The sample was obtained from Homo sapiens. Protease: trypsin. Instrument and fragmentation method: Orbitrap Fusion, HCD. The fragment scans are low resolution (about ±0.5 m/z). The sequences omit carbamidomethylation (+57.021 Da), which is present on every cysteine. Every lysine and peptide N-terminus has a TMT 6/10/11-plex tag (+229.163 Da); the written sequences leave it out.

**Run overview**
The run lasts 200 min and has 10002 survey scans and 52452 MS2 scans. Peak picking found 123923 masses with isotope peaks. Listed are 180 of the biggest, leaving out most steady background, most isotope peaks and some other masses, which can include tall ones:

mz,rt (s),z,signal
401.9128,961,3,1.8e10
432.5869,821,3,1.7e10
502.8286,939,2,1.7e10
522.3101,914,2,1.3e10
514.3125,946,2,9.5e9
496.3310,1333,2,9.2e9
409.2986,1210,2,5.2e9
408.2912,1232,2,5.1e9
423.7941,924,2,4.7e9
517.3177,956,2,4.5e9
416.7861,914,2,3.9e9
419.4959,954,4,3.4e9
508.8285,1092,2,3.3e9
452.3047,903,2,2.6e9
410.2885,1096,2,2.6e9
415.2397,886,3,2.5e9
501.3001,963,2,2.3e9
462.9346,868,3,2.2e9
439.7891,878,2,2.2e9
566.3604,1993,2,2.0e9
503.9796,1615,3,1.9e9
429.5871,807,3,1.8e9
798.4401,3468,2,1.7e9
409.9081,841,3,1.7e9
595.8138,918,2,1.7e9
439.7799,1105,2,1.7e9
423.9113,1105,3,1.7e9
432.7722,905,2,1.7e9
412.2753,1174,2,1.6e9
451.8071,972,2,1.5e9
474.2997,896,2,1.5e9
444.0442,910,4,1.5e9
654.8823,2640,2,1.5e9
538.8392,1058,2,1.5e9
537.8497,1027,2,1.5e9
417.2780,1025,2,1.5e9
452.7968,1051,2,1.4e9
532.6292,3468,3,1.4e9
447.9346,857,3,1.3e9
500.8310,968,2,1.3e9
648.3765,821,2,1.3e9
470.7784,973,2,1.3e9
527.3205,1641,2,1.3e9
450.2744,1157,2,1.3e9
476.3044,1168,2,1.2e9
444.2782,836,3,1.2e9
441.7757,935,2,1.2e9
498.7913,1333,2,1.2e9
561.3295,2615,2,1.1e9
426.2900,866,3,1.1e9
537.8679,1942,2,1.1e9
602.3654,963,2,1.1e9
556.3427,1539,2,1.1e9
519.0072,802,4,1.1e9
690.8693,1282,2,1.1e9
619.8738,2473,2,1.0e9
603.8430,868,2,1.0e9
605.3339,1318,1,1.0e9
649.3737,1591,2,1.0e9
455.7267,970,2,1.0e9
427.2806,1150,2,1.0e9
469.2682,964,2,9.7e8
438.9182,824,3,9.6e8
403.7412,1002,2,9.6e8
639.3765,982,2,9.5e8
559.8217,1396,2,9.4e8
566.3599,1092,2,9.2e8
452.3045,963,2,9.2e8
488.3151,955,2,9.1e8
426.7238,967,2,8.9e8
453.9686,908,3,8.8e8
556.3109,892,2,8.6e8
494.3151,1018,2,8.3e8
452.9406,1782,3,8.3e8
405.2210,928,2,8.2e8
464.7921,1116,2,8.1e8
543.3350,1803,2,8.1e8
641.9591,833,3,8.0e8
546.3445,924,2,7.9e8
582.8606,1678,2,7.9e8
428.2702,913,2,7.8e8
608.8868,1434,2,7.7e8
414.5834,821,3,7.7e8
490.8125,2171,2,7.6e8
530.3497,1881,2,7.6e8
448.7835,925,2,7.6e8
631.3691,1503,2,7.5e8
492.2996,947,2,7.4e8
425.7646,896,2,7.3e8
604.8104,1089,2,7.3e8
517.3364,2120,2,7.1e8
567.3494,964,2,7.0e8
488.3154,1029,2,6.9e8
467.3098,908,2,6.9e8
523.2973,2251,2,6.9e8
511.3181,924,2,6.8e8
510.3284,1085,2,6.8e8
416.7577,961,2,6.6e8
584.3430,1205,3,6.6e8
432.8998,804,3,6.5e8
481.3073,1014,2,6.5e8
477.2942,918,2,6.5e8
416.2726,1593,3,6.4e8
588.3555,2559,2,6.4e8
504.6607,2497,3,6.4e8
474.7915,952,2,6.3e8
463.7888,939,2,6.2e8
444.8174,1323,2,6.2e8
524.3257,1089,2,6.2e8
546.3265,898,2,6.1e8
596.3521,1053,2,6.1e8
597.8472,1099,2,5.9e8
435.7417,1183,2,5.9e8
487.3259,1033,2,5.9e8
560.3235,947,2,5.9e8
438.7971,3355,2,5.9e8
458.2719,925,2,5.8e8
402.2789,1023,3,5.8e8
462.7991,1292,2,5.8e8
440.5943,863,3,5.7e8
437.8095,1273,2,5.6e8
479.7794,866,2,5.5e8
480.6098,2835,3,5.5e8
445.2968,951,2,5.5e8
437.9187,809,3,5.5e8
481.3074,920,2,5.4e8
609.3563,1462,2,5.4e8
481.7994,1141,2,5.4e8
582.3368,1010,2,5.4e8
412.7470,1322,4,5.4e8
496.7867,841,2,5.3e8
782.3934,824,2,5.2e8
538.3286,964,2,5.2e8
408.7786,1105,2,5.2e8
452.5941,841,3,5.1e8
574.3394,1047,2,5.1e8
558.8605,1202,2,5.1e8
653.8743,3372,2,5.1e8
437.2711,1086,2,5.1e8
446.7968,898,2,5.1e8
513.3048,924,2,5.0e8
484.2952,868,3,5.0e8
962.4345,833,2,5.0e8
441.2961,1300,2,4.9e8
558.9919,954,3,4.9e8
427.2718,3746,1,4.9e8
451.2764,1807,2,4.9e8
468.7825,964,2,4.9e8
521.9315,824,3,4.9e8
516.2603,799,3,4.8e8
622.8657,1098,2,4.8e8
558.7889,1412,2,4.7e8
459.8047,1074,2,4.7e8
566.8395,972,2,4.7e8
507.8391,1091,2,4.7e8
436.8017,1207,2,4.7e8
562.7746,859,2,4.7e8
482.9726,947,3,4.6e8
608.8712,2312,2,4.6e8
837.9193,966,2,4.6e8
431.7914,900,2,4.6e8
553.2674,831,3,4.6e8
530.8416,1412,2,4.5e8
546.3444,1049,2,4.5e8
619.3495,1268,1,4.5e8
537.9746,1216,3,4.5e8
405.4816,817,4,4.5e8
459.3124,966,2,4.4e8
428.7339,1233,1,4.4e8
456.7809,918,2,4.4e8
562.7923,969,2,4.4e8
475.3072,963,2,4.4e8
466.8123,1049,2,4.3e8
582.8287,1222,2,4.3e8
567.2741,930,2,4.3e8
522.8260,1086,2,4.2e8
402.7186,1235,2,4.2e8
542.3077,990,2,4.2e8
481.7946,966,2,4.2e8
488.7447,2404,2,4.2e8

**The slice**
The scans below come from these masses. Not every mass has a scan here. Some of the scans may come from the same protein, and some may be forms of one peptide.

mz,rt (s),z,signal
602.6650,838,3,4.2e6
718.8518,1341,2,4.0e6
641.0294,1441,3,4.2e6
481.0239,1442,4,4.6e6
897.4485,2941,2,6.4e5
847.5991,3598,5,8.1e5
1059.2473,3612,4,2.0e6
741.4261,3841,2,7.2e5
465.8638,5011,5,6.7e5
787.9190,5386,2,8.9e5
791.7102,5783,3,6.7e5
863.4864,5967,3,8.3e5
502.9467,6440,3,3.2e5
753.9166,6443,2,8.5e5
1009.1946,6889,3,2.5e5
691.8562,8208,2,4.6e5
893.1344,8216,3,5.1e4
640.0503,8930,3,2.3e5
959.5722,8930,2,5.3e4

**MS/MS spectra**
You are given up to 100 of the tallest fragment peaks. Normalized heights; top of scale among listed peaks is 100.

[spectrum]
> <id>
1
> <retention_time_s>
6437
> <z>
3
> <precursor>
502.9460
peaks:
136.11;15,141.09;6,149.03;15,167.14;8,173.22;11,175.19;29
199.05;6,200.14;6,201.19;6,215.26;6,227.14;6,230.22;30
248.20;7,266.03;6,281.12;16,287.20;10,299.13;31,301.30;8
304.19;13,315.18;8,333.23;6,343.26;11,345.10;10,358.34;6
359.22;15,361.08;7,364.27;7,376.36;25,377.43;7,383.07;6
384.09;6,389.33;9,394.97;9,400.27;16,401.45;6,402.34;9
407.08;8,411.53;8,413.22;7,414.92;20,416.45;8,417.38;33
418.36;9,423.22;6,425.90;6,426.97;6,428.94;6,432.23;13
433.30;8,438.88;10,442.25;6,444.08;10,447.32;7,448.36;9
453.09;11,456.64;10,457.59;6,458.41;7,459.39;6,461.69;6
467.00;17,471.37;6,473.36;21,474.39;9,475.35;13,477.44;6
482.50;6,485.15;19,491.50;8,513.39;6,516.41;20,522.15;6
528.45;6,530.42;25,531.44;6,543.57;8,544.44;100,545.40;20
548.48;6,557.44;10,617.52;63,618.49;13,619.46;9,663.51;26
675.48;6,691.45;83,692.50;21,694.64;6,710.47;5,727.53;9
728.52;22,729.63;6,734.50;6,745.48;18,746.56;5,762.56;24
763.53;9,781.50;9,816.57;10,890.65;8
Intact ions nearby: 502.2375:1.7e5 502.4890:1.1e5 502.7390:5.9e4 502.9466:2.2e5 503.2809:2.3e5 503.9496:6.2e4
Identified fragments: y1 at 175.19, y2-NH3 at 287.20, y2 at 304.19, y3 at 417.38, y3 isotope at 418.36, b2 at 473.36, b2 isotope at 474.39, y8²⁺ at 482.50, y4-NH3 at 513.39, a3 at 516.41, y4 at 530.42, y4 isotope at 531.44, b3 at 544.44, b3 isotope at 545.40, y5 at 617.52, y5 isotope at 618.49, a4 at 663.51, b4 at 691.45, b4 isotope at 692.50, y6-NH3 at 728.52, y6-NH3 isotope at 729.63, y6 at 745.48, y6 isotope at 746.56, b5 at 762.56, b5 isotope at 763.53, y7 at 816.57, b6 at 890.65
Plausible peptides: {"WGAFAQSILER": 0.99}
Protein: DNA topoisomerase 3-alpha (TOP3A, Q13472)

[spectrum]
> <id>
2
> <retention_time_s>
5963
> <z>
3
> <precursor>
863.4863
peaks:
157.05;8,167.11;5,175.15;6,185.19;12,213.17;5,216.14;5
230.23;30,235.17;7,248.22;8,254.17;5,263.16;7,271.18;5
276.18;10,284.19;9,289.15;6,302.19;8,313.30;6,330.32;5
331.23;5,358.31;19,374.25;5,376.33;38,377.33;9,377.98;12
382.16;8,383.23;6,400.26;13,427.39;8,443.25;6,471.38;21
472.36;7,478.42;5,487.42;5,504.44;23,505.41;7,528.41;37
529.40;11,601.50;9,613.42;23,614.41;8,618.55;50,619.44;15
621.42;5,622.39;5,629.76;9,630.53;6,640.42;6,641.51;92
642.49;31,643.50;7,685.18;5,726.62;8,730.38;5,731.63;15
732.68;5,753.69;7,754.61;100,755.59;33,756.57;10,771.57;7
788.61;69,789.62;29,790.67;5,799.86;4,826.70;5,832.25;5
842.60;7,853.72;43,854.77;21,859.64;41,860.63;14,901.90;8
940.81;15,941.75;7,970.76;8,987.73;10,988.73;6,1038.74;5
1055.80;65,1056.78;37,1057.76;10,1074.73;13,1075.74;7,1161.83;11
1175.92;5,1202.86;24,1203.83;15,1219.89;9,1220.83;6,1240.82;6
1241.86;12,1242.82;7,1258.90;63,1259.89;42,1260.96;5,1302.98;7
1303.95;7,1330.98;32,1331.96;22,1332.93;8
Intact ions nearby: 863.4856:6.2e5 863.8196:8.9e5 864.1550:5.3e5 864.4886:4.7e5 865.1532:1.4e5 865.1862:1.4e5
Identified fragments: a1 at 330.32, b1 at 358.31, y1 at 376.33, y1 isotope at 377.33, b5²⁺ at 377.98, b2 at 471.38, b2 isotope at 472.36, y2-NH3 at 487.42, y2 at 504.44, y2 isotope at 505.41, b3 at 528.41, b3 isotope at 529.40, y3-NH3 at 601.50, y3 at 618.55, y3 isotope at 619.44, b4 at 641.51, b4 isotope at 642.49, a5 at 726.62, y4 at 731.63, y4 isotope at 732.68, b5 at 754.61, b5 isotope at 755.59, y5-NH3 at 771.57, y5 at 788.61, y5 isotope at 789.62, y6-NH3 at 842.60, b6 at 853.72, b6 isotope at 854.77, y6 at 859.64, y6 isotope at 860.63, b7 at 940.81, b7 isotope at 941.75, y7-NH3 at 970.76, y7 at 987.73, y7 isotope at 988.73, b8-NH3 at 1038.74, b8 at 1055.80, b8 isotope at 1056.78, y8 at 1074.73, y8 isotope at 1075.74, y9 at 1161.83, b9 at 1202.86, b9 isotope at 1203.83, y10-H2O at 1240.82, y10 at 1258.90, y10 isotope at 1259.89, b10 at 1330.98, b10 isotope at 1331.96
Plausible peptides: {"QLGIIVSDFQPSSQAGLNQK": 0.99}
Protein: Mediator of RNA polymerase II transcription subunit 10 (MED10, Q9BTT4)

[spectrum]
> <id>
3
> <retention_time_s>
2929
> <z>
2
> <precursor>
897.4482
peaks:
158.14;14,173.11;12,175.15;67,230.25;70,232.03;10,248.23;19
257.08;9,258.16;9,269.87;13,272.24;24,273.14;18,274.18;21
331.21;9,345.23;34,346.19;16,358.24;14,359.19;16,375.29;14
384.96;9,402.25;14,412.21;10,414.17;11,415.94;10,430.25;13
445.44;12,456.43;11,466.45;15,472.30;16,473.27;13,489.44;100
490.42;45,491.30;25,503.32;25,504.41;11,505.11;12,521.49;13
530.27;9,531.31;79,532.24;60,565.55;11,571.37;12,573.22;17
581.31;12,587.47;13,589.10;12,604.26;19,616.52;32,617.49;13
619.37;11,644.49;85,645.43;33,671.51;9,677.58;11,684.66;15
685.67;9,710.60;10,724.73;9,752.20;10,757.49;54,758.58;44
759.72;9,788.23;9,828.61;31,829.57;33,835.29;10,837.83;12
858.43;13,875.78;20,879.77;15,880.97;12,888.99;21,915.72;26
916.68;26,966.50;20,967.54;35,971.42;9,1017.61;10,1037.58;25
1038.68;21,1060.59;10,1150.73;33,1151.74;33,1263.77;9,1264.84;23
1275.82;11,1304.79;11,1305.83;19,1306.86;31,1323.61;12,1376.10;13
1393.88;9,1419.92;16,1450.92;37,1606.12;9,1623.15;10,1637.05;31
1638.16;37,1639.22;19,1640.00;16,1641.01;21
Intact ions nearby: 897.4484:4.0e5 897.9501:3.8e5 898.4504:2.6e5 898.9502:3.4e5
Identified fragments: y1-NH3 at 158.14, y1 at 175.15, y2 at 274.18, b1 at 345.23, y3-NH3 at 358.24, y3 at 375.29, b2 at 402.25, y4-NH3 at 472.30, y4 at 489.44, a3 at 503.32, b3 at 531.31, y5-NH3 at 587.47, y5 at 604.26, a4 at 616.52, b4 at 644.49, b4 isotope at 645.43, b5 at 757.49, b6 at 828.61, b7 at 915.72, y9 at 966.50, y10 at 1037.58, y10 isotope at 1038.68, y11 at 1150.73, y12 at 1263.77, b11 at 1305.83, b12 at 1419.92
Plausible peptides: {"DGEILASGSMDNTVR": 0.99}
Protein: Transcription initiation factor TFIID subunit 5 (TAF5, Q15542)

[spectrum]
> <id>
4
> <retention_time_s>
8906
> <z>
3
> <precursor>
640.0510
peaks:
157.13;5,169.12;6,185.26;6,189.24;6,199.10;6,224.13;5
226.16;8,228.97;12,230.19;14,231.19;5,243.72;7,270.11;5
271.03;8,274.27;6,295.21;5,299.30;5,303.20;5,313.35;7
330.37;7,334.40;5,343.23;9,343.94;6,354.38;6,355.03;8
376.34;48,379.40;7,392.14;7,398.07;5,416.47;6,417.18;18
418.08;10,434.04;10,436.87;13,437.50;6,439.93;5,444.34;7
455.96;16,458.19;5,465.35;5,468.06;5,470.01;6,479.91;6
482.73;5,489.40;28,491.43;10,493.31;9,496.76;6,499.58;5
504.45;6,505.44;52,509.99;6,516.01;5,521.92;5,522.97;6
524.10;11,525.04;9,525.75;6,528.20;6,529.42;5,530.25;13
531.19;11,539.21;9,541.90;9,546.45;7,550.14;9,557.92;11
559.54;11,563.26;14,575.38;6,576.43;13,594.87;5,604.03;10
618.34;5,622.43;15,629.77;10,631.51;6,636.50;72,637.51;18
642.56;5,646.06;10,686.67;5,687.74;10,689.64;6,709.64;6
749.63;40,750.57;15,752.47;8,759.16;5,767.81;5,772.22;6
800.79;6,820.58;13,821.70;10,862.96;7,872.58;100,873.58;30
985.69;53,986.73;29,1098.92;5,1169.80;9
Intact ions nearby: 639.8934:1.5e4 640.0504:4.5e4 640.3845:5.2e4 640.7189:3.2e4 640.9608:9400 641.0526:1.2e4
Identified fragments: b1 at 343.23, y1 at 376.34, b6²⁺ at 436.87, b7²⁺ at 493.31, y2 at 505.44, y7²⁺ at 524.10, b8²⁺ at 550.14, b9-H2O²⁺ at 576.43, y3 at 636.50, y3 isotope at 637.51, b4 at 686.67, y4 at 749.63, y4 isotope at 750.57, y5 at 820.58, b6 at 872.58, b6 isotope at 873.58, b7 at 985.69, b7 isotope at 986.73, b9 at 1169.80
Plausible peptides: {"LLTEADLIALMEK": 0.99}
Protein: DNA topoisomerase 3-alpha (TOP3A, Q13472)

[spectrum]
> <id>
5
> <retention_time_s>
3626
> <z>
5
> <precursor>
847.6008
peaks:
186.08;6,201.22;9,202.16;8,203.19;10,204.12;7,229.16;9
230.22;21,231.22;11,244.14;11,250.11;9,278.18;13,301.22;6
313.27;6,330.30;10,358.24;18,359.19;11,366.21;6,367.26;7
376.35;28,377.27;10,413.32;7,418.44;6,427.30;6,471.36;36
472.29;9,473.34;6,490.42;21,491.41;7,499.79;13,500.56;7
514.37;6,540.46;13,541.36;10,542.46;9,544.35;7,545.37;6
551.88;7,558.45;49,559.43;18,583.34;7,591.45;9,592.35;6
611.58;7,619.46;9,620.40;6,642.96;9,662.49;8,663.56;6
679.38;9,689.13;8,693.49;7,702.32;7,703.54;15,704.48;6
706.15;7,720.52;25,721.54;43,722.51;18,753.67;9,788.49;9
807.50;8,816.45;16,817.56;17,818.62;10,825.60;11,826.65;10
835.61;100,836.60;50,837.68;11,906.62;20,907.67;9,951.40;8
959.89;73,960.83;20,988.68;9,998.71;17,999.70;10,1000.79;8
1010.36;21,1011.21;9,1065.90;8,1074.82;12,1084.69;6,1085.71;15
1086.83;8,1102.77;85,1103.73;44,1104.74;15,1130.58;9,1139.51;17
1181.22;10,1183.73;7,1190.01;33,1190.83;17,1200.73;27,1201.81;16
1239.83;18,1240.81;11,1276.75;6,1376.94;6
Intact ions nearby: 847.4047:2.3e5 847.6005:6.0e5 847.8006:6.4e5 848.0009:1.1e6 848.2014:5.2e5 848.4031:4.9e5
Identified fragments: a1 at 330.30, y1 at 376.35, y1 isotope at 377.27, b2 at 471.36, b2 isotope at 472.29, y2 at 490.42, y2 isotope at 491.41, b3-H2O at 540.46, y8²⁺ at 551.88, b3 at 558.45, b3 isotope at 559.43, y3 at 619.46, y10²⁺ at 689.13, b4-H2O or y4-NH3 at 703.54, y4 at 720.52, b4 at 721.54, b4 isotope at 722.51, y11²⁺ at 753.67, b5-H2O or y5-H2O at 817.56, y5 or b5 at 835.61, y6 at 906.62, y6 isotope at 907.67, y15²⁺ at 959.89, y7-NH3 at 988.68, b6 at 998.71, b6 isotope at 999.70, y16²⁺ at 1010.36, y17²⁺ at 1074.82, y8-H2O at 1084.69, b7 at 1085.71, b7 isotope at 1086.83, y8 at 1102.77, y8 isotope at 1103.73, y18²⁺ at 1139.51, b8-NH3 at 1183.73, y19²⁺ at 1190.01, b8 at 1200.73, b8 isotope at 1201.81, y9 at 1239.83, y9 isotope at 1240.81, y10 at 1376.94
Plausible peptides: {"QISYNYSDLDQSNVTEETPEGEEHHPVADTENK": 0.99}
Protein: SERPINE1 mRNA-binding protein 1 (SERBP1, Q8NC51)

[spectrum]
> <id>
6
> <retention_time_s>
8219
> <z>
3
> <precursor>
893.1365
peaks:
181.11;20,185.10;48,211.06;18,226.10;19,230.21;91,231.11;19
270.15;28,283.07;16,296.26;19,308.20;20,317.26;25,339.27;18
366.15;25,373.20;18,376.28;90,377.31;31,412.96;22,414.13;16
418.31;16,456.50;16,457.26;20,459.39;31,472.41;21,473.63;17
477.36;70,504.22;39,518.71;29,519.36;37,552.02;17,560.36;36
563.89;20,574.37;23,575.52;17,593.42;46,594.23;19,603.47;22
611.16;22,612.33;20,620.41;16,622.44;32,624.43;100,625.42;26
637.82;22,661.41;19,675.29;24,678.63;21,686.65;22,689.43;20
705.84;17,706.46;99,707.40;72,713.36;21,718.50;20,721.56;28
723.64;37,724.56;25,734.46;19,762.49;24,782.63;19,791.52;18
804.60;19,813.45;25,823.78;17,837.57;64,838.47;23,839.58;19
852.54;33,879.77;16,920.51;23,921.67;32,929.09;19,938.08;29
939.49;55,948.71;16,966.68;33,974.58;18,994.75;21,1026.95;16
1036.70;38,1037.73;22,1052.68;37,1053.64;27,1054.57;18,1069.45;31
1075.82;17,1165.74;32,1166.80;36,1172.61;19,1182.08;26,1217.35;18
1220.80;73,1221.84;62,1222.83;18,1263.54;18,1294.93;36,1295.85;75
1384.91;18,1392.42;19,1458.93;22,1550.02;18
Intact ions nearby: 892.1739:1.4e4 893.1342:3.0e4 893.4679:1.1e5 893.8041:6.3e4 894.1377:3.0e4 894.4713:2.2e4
Identified fragments: y1 at 376.28, y2 at 477.36, b3 at 593.42, b3 isotope at 594.23, y9²⁺ at 611.16, y3 at 624.43, y3 isotope at 625.42, b4 at 706.46, y4 at 723.64, y12²⁺ at 813.45, b5 at 837.57, b5 isotope at 838.47, y5 at 852.54, b6-H2O at 920.51, y6 at 939.49, y7 at 1036.70, y7 isotope at 1037.73, b7 at 1052.68, b7 isotope at 1053.64, b8 at 1165.74, y9 at 1220.80, y9 isotope at 1221.84, b9 at 1294.93
Plausible peptides: {"FESIMTNLEYPSPSEVFTK": 0.99}
Protein: Centromere/kinetochore protein zw10 homolog (ZW10, O43264)

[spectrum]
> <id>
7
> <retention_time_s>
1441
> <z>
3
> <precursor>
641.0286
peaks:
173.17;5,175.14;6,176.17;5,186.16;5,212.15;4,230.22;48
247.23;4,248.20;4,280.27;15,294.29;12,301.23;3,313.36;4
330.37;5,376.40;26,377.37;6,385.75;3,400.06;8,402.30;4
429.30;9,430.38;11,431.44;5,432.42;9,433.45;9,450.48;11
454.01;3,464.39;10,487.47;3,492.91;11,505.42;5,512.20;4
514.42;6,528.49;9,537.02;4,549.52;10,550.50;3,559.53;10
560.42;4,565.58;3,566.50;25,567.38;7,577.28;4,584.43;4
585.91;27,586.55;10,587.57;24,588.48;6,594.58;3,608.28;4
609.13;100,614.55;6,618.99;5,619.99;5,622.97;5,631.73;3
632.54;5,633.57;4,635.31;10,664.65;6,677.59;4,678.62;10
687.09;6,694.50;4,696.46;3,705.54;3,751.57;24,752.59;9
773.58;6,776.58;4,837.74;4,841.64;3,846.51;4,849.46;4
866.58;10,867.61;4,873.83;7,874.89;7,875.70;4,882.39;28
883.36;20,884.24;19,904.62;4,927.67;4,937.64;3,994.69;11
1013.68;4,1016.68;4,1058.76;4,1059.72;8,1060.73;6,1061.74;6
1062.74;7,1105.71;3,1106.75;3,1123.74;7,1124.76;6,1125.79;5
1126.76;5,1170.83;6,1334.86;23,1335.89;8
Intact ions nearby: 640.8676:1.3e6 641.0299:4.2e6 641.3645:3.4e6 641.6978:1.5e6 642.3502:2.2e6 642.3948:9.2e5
Identified fragments: b1²⁺ at 294.29, y1 at 376.40, y1 isotope at 377.37, b3²⁺ at 400.06, b4²⁺ at 464.39, b5²⁺ at 492.91, b6²⁺ at 528.49, y2-NH3 at 549.52, y2-NH3 isotope at 550.50, a1 at 559.53, y2 at 566.50, y2 isotope at 567.38, b7²⁺ at 585.91, b1 at 587.57, b1 isotope at 588.48, b8²⁺ at 614.55, p-H2O³⁺ at 635.31, b9²⁺ at 678.62, y3 at 694.50, y4 at 751.57, y4 isotope at 752.59, b10²⁺ at 773.58, y5 at 866.58, y5 isotope at 867.61, b4 at 927.67, y6 at 937.64, y7 at 994.69, y8-H2O at 1105.71, y8 at 1123.74, y8 isotope at 1124.76, b7 at 1170.83, y10 at 1334.86, y10 isotope at 1335.89
Plausible peptides: {"KPNEGADGQW[Trp->Kynurenin]K": 0.90}
Protein: SERPINE1 mRNA-binding protein 1 (SERBP1, Q8NC51)

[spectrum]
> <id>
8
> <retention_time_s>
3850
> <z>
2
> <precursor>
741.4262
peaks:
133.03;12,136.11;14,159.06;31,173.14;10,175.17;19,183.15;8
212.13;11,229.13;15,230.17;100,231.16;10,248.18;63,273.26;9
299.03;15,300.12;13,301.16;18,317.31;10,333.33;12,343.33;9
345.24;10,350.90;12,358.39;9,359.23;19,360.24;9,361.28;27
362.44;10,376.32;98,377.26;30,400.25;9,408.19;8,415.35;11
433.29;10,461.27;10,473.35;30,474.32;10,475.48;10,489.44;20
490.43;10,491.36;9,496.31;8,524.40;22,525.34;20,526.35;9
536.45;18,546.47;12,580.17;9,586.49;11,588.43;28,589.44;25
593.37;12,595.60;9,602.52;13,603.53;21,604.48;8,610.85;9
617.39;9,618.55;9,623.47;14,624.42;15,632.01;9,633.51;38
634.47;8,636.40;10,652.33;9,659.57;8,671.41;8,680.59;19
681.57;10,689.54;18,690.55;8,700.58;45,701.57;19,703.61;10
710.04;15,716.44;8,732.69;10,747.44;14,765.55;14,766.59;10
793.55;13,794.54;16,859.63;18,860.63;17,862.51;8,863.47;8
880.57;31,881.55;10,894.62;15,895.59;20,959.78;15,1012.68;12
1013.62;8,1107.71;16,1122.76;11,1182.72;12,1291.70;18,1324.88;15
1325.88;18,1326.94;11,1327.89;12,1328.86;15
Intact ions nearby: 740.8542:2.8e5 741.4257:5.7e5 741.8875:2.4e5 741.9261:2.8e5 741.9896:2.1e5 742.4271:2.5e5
Identified fragments: imm(Y) at 136.11, a1 at 333.33, y1-H2O at 358.39, b1 at 361.28, b1 isotope at 362.44, y1 at 376.32, y1 isotope at 377.26, y2-H2O at 473.35, y2-H2O isotope at 474.32, y2 at 491.36, a2 at 496.31, b2 at 524.40, y3 at 588.43, b3 at 623.47, y4 at 689.54, y4 isotope at 690.55, p-H2O²⁺ at 732.69, b5 at 793.55, y6 at 859.63, b6 at 894.62
Plausible peptides: {"MYVGLTPDK": 0.99}
Protein: DNA topoisomerase 3-alpha (TOP3A, Q13472)

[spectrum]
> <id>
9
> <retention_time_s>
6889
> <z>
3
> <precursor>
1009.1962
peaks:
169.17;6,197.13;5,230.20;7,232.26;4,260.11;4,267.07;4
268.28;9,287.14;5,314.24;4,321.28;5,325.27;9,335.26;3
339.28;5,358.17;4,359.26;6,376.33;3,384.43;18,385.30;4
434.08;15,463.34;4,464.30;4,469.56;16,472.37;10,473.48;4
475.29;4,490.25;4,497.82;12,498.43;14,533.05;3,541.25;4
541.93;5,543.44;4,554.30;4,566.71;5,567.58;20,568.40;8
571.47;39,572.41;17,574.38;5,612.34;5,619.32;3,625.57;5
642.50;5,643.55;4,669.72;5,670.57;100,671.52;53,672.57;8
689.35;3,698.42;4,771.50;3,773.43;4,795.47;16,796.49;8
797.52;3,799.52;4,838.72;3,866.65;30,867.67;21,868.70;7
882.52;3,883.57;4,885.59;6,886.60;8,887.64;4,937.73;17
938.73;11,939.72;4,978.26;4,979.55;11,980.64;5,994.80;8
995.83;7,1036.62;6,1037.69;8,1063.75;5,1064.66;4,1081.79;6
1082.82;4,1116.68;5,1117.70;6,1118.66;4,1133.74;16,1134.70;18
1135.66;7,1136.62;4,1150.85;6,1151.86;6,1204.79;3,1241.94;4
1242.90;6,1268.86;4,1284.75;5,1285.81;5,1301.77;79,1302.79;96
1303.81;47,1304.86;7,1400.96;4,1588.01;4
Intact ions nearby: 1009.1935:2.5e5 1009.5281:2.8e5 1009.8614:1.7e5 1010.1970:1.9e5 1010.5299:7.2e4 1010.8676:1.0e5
Identified fragments: y2 at 335.26, b1 at 359.26, b5²⁺ at 384.43, b6²⁺ at 434.08, b7²⁺ at 469.56, b2 at 472.37, b2 isotope at 473.48, b8²⁺ at 497.82, y3 at 498.43, a3 at 543.44, y10²⁺ at 567.58, b3 at 571.47, b3 isotope at 572.41, b4 at 670.57, b4 isotope at 671.52, y5 at 698.42, y6 at 795.47, y6 isotope at 796.49, b6 at 866.65, b6 isotope at 867.67, y7 at 882.52, b7 at 937.73, b7 isotope at 938.73, y8 at 979.55, y8 isotope at 980.64, b8 at 994.80, y9 at 1036.62, b9 at 1081.79, b9 isotope at 1082.82, y10 at 1133.74, y11 at 1204.79, y12 at 1301.77
Plausible peptides: {"ELVVPVAGSCVVDAVPAPGPSPSLYCR": 0.99}
Protein: Ephrin type-B receptor 4 (EPHB4, P54760)

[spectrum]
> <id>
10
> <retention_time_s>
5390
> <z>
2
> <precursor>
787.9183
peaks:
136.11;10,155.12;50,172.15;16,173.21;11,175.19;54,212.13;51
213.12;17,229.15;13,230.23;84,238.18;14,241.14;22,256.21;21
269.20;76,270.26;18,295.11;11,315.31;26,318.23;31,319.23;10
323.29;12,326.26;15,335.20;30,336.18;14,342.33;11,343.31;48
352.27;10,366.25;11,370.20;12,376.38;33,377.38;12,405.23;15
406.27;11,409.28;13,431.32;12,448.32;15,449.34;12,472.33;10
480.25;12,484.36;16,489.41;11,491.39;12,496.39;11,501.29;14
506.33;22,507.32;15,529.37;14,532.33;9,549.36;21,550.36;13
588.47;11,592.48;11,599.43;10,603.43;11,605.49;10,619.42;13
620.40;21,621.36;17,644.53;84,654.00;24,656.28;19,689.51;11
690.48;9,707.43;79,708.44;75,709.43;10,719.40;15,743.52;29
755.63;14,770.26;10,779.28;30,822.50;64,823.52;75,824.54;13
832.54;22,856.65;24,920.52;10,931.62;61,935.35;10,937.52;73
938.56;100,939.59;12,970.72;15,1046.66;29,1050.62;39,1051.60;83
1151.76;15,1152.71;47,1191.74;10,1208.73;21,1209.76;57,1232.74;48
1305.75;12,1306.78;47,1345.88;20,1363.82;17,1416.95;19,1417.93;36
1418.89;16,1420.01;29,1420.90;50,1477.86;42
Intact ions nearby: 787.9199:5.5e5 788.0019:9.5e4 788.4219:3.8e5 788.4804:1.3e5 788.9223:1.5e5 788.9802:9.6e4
Identified fragments: y1 at 175.19, a1 at 315.31, b1 at 343.31, b2 at 529.37, y5 at 605.49, b3 at 644.53, y6 at 719.40, b4 at 743.52, p-H2O²⁺ at 779.28, y7 at 832.54, b5 at 856.65, y8 at 931.62, b6 at 970.72, y9 at 1046.66, y10 at 1232.74
Plausible peptides: {"LWDVLNGNCVR": 0.98}
Protein: Transcription initiation factor TFIID subunit 5 (TAF5, Q15542)

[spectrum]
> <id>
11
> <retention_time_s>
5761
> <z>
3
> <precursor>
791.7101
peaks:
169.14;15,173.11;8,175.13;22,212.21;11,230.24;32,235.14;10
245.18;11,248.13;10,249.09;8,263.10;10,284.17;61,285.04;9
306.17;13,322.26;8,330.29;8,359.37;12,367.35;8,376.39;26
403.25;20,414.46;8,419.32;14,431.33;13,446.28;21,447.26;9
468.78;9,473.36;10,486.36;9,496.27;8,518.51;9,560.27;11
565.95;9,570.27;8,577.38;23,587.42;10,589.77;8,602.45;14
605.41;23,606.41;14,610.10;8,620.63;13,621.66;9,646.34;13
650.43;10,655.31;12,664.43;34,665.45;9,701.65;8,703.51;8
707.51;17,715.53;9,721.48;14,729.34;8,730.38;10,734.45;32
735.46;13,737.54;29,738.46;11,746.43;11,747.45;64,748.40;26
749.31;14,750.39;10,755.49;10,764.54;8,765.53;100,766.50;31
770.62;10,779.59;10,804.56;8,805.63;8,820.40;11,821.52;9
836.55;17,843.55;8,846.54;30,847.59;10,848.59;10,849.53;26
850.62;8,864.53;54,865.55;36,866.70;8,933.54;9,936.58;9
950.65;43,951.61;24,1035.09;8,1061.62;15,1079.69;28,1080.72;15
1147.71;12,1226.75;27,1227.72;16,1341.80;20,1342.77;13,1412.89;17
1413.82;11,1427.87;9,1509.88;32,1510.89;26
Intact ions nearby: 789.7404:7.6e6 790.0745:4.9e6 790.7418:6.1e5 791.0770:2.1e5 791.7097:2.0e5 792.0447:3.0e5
Identified fragments: y1 at 175.13, y2 at 306.17, b1 at 359.37, y3 at 419.32, b2 at 446.28, b2 isotope at 447.26, y4 at 518.51, b3 at 577.38, y5-H2O at 587.42, y5 at 605.41, b4-H2O at 646.34, b4 at 664.43, b4 isotope at 665.45, y6 at 734.45, y6 isotope at 735.46, b5-H2O at 747.45, b5-H2O isotope at 748.40, y13²⁺ at 755.49, b5 at 765.53, b5 isotope at 766.50, b13²⁺ at 820.40, b6-H2O or y15-H2O²⁺ at 846.54, y7 at 849.53, y7 isotope at 850.62, b6 at 864.53, b6 isotope at 865.55, y8-NH3 or a7 at 933.54, y8 at 950.65, y8 isotope at 951.61, y9 at 1079.69, y9 isotope at 1080.72, b9 at 1147.71, y10 at 1226.75, y10 isotope at 1227.72, y11 at 1341.80, y11 isotope at 1342.77, y12 at 1412.89, y12 isotope at 1413.82, y13 at 1509.88, y13 isotope at 1510.89
Plausible peptides: {"ESMSTVPADFETDESVLMR": 0.99}
Protein: Histone RNA hairpin-binding protein (SLBP, Q14493)

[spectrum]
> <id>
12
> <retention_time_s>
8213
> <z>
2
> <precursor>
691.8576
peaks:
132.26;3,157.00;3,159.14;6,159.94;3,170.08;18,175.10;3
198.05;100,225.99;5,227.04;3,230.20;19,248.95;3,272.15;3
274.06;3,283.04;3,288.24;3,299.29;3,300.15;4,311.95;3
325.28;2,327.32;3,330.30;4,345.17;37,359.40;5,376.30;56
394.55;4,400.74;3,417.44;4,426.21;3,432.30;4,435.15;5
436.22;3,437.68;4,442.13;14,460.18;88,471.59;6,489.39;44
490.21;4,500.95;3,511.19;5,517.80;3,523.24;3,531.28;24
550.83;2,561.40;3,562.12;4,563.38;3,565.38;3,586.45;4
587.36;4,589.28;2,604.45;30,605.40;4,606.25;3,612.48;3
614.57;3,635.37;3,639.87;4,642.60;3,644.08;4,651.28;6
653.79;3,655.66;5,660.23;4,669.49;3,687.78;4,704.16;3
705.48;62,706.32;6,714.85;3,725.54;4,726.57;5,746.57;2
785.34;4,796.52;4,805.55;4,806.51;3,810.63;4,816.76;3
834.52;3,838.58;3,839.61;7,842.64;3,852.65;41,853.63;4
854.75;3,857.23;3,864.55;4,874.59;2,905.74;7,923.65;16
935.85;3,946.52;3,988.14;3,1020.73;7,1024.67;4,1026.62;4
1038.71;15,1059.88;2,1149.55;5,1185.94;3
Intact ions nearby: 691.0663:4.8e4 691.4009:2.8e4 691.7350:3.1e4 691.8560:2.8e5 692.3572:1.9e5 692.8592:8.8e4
Identified fragments: b1 or y3 at 345.17, a2 at 432.30, b2-H2O at 442.13, b2 or y4 at 460.18, b4-H2O at 669.49, y8 or b6 at 923.65, y9 or b7 at 1038.71
Plausible peptides: {"DDLNHVDLNV": 0.90}
Protein: CD109 antigen (CD109, Q6YHK3)

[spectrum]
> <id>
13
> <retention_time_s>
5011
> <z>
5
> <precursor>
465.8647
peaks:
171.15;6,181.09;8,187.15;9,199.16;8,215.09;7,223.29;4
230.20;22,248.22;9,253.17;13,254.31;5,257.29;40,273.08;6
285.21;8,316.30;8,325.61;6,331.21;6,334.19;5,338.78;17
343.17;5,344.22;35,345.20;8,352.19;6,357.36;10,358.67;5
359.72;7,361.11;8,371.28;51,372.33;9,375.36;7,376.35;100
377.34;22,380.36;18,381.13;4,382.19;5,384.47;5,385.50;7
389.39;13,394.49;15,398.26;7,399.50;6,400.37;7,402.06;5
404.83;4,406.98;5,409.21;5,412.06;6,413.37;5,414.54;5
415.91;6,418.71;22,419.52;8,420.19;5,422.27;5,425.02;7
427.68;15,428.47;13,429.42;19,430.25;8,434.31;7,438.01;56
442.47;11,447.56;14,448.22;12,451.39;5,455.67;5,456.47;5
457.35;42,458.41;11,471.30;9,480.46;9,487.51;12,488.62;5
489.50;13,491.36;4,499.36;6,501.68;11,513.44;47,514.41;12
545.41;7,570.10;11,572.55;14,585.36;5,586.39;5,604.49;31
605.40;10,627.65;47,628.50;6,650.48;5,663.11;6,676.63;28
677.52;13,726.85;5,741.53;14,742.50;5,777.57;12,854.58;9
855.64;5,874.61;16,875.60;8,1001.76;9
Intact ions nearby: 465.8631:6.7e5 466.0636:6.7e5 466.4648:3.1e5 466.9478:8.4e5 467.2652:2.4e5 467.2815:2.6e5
Identified fragments: y2²⁺ at 257.29, a1 at 316.30, y3²⁺ at 338.78, b1 at 344.22, b4²⁺ at 371.28, y1 at 376.35, y1 isotope at 377.34, y4²⁺ at 389.39, a2 at 429.42, y5²⁺ at 438.01, b2 at 457.35, b2 isotope at 458.41, y6²⁺ at 487.51, b6²⁺ at 501.68, y2 at 513.44, y2 isotope at 514.41, b7²⁺ at 570.10, b3 at 604.49, b3 isotope at 605.40, b8²⁺ at 627.65, y9²⁺ at 663.11, y3 at 676.63, y3 isotope at 677.52, b4 at 741.53, b4 isotope at 742.50, y4 at 777.57, b5 at 854.58, b5 isotope at 855.64, y5 at 874.61, y5 isotope at 875.60, b6 at 1001.76
Plausible peptides: {"NIFHLFHDVVPTYHK": 0.99}
Protein: Centromere/kinetochore protein zw10 homolog (ZW10, O43264)

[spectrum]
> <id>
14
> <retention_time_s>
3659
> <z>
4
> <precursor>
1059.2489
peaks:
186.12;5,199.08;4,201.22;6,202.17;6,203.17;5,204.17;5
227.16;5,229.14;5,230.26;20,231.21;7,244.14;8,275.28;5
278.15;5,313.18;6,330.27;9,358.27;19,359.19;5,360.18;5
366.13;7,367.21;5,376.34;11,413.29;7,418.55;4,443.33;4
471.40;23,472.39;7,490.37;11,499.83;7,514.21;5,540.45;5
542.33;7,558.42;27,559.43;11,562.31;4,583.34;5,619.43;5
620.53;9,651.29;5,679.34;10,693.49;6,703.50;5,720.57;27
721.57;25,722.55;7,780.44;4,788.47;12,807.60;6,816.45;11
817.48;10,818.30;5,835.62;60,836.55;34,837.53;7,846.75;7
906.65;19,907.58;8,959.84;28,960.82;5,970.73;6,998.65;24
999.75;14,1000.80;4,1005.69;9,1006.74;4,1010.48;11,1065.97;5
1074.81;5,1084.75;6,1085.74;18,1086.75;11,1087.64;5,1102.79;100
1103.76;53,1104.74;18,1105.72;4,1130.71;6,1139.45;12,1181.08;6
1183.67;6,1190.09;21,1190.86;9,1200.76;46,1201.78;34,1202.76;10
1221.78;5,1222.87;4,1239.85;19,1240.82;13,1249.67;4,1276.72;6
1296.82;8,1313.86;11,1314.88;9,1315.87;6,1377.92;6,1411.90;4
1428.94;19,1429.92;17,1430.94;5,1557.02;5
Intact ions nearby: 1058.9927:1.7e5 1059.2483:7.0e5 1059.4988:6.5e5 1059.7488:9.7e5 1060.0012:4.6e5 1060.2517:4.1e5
Same neutral mass as scan 5, in a different charge state. Shared peaks include that scan's y4, y6, y8, y9, y15²⁺, y16²⁺, y17²⁺ and y18²⁺.
Identified fragments: b1 at 358.27, b1 isotope at 359.19, y1 at 376.34, b2 at 471.40, b2 isotope at 472.39, y2 at 490.37, b3-H2O at 540.45, b3 at 558.42, b3 isotope at 559.43, y3 at 619.43, y9²⁺ at 620.53, y4 at 720.57, a5 at 807.60, y5 or b5 at 835.62, y6 at 906.65, y6 isotope at 907.58, y15²⁺ at 959.84, b6 at 998.65, b6 isotope at 999.75, y7 at 1005.69, y7 isotope at 1006.74, y16²⁺ at 1010.48, y17²⁺ at 1074.81, y8-H2O at 1084.75, b7 at 1085.74, b7 isotope at 1086.75, y8 at 1102.79, y8 isotope at 1103.76, y18²⁺ at 1139.45, b8-NH3 at 1183.67, b8 at 1200.76, b8 isotope at 1201.78, y9-H2O at 1221.78, y9 at 1239.85, y9 isotope at 1240.82, b9 at 1313.86, b9 isotope at 1314.88, b10-NH3 at 1411.90, b10 at 1428.94, b11 at 1557.02
Plausible peptides: {"QISYNYSDLDQSNVTEETPEGEEHHPVADTENK": 0.99}
Protein: SERPINE1 mRNA-binding protein 1 (SERBP1, Q8NC51)

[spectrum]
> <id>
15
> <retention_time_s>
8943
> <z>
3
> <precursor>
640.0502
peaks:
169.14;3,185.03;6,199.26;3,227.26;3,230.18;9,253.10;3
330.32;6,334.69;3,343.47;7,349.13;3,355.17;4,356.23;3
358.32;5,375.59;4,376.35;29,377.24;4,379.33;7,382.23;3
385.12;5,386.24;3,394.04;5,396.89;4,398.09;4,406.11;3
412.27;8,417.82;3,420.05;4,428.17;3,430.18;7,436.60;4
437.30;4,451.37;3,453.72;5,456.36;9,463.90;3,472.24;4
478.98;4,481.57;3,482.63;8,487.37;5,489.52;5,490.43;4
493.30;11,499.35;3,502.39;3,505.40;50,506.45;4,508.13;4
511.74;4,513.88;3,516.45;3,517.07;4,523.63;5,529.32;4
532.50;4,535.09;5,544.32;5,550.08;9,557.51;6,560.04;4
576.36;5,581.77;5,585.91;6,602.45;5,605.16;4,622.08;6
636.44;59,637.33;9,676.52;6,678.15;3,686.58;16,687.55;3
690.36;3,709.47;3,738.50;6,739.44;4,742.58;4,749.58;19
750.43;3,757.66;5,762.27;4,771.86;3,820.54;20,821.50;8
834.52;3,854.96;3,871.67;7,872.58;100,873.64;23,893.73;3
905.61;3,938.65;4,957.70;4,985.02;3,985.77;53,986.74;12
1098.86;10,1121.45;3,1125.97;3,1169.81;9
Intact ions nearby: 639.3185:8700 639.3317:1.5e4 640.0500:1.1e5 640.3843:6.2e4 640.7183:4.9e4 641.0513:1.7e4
Same precursor as scan 4. The peaks in common include that scan's b7²⁺, b8²⁺, b9, y1, y2, y3, y4 and y5.
Identified fragments: y1-H2O at 358.32, y1 at 376.35, y1 isotope at 377.24, b2 at 456.36, y2-H2O at 487.37, b7²⁺ at 493.30, y2 at 505.40, y2 isotope at 506.45, b8²⁺ at 550.08, b3 at 557.51, y3 at 636.44, y3 isotope at 637.33, b4 at 686.58, b4 isotope at 687.55, y4 at 749.58, y4 isotope at 750.43, b5 at 757.66, y5 at 820.54, y5 isotope at 821.50, b6 at 872.58, b6 isotope at 873.64, b7 at 985.77, b7 isotope at 986.74, b8 at 1098.86, b9 at 1169.81
Plausible peptides: {"LLTEADLIALMEK": 0.99}
Protein: DNA topoisomerase 3-alpha (TOP3A, Q13472)

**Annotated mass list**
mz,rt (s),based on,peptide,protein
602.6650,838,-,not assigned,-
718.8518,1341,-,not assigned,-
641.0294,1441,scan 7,KPNEGADGQW[Trp->Kynurenin]K,SERBP1
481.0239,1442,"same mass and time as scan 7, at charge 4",KPNEGADGQW[Trp->Kynurenin]K,SERBP1
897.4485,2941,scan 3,DGEILASGSMDNTVR,TAF5
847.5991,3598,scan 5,QISYNYSDLDQSNVTEETPEGEEHHPVADTENK,SERBP1
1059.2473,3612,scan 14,QISYNYSDLDQSNVTEETPEGEEHHPVADTENK,SERBP1
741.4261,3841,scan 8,MYVGLTPDK,TOP3A
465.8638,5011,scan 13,NIFHLFHDVVPTYHK,ZW10
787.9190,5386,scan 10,LWDVLNGNCVR,TAF5
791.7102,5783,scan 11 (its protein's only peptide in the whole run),ESMSTVPADFETDESVLMR,SLBP (rests on one peptide)
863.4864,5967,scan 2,QLGIIVSDFQPSSQAGLNQK,MED10
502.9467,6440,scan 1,WGAFAQSILER,TOP3A
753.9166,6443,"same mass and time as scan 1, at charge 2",WGAFAQSILER,TOP3A
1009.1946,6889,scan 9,ELVVPVAGSCVVDAVPAPGPSPSLYCR,EPHB4
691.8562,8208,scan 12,DDLNHVDLNV,CD109
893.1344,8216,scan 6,FESIMTNLEYPSPSEVFTK,ZW10
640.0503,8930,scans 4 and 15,LLTEADLIALMEK,TOP3A
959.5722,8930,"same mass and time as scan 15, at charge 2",LLTEADLIALMEK,TOP3A

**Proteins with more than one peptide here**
- Scans 1, 4, 8 and 15: 3 peptides of DNA topoisomerase 3-alpha (TOP3A, Q13472). These scans cover residues 389-399, 517-529 and 549-557 of its 1001 residues.
- Scans 3 and 10: 2 peptides of Transcription initiation factor TFIID subunit 5 (TAF5, Q15542). These scans cover residues 653-663 and 722-736 of its 800 residues.
- Scans 5, 7 and 14: 2 peptides of SERPINE1 mRNA-binding protein 1 (SERBP1, Q8NC51). These scans cover residues 241-273 and 310-320 of its 408 residues.
- Scans 6 and 13: 2 peptides of Centromere/kinetochore protein zw10 homolog (ZW10, O43264). These scans cover residues 277-295 and 514-528 of its 779 residues.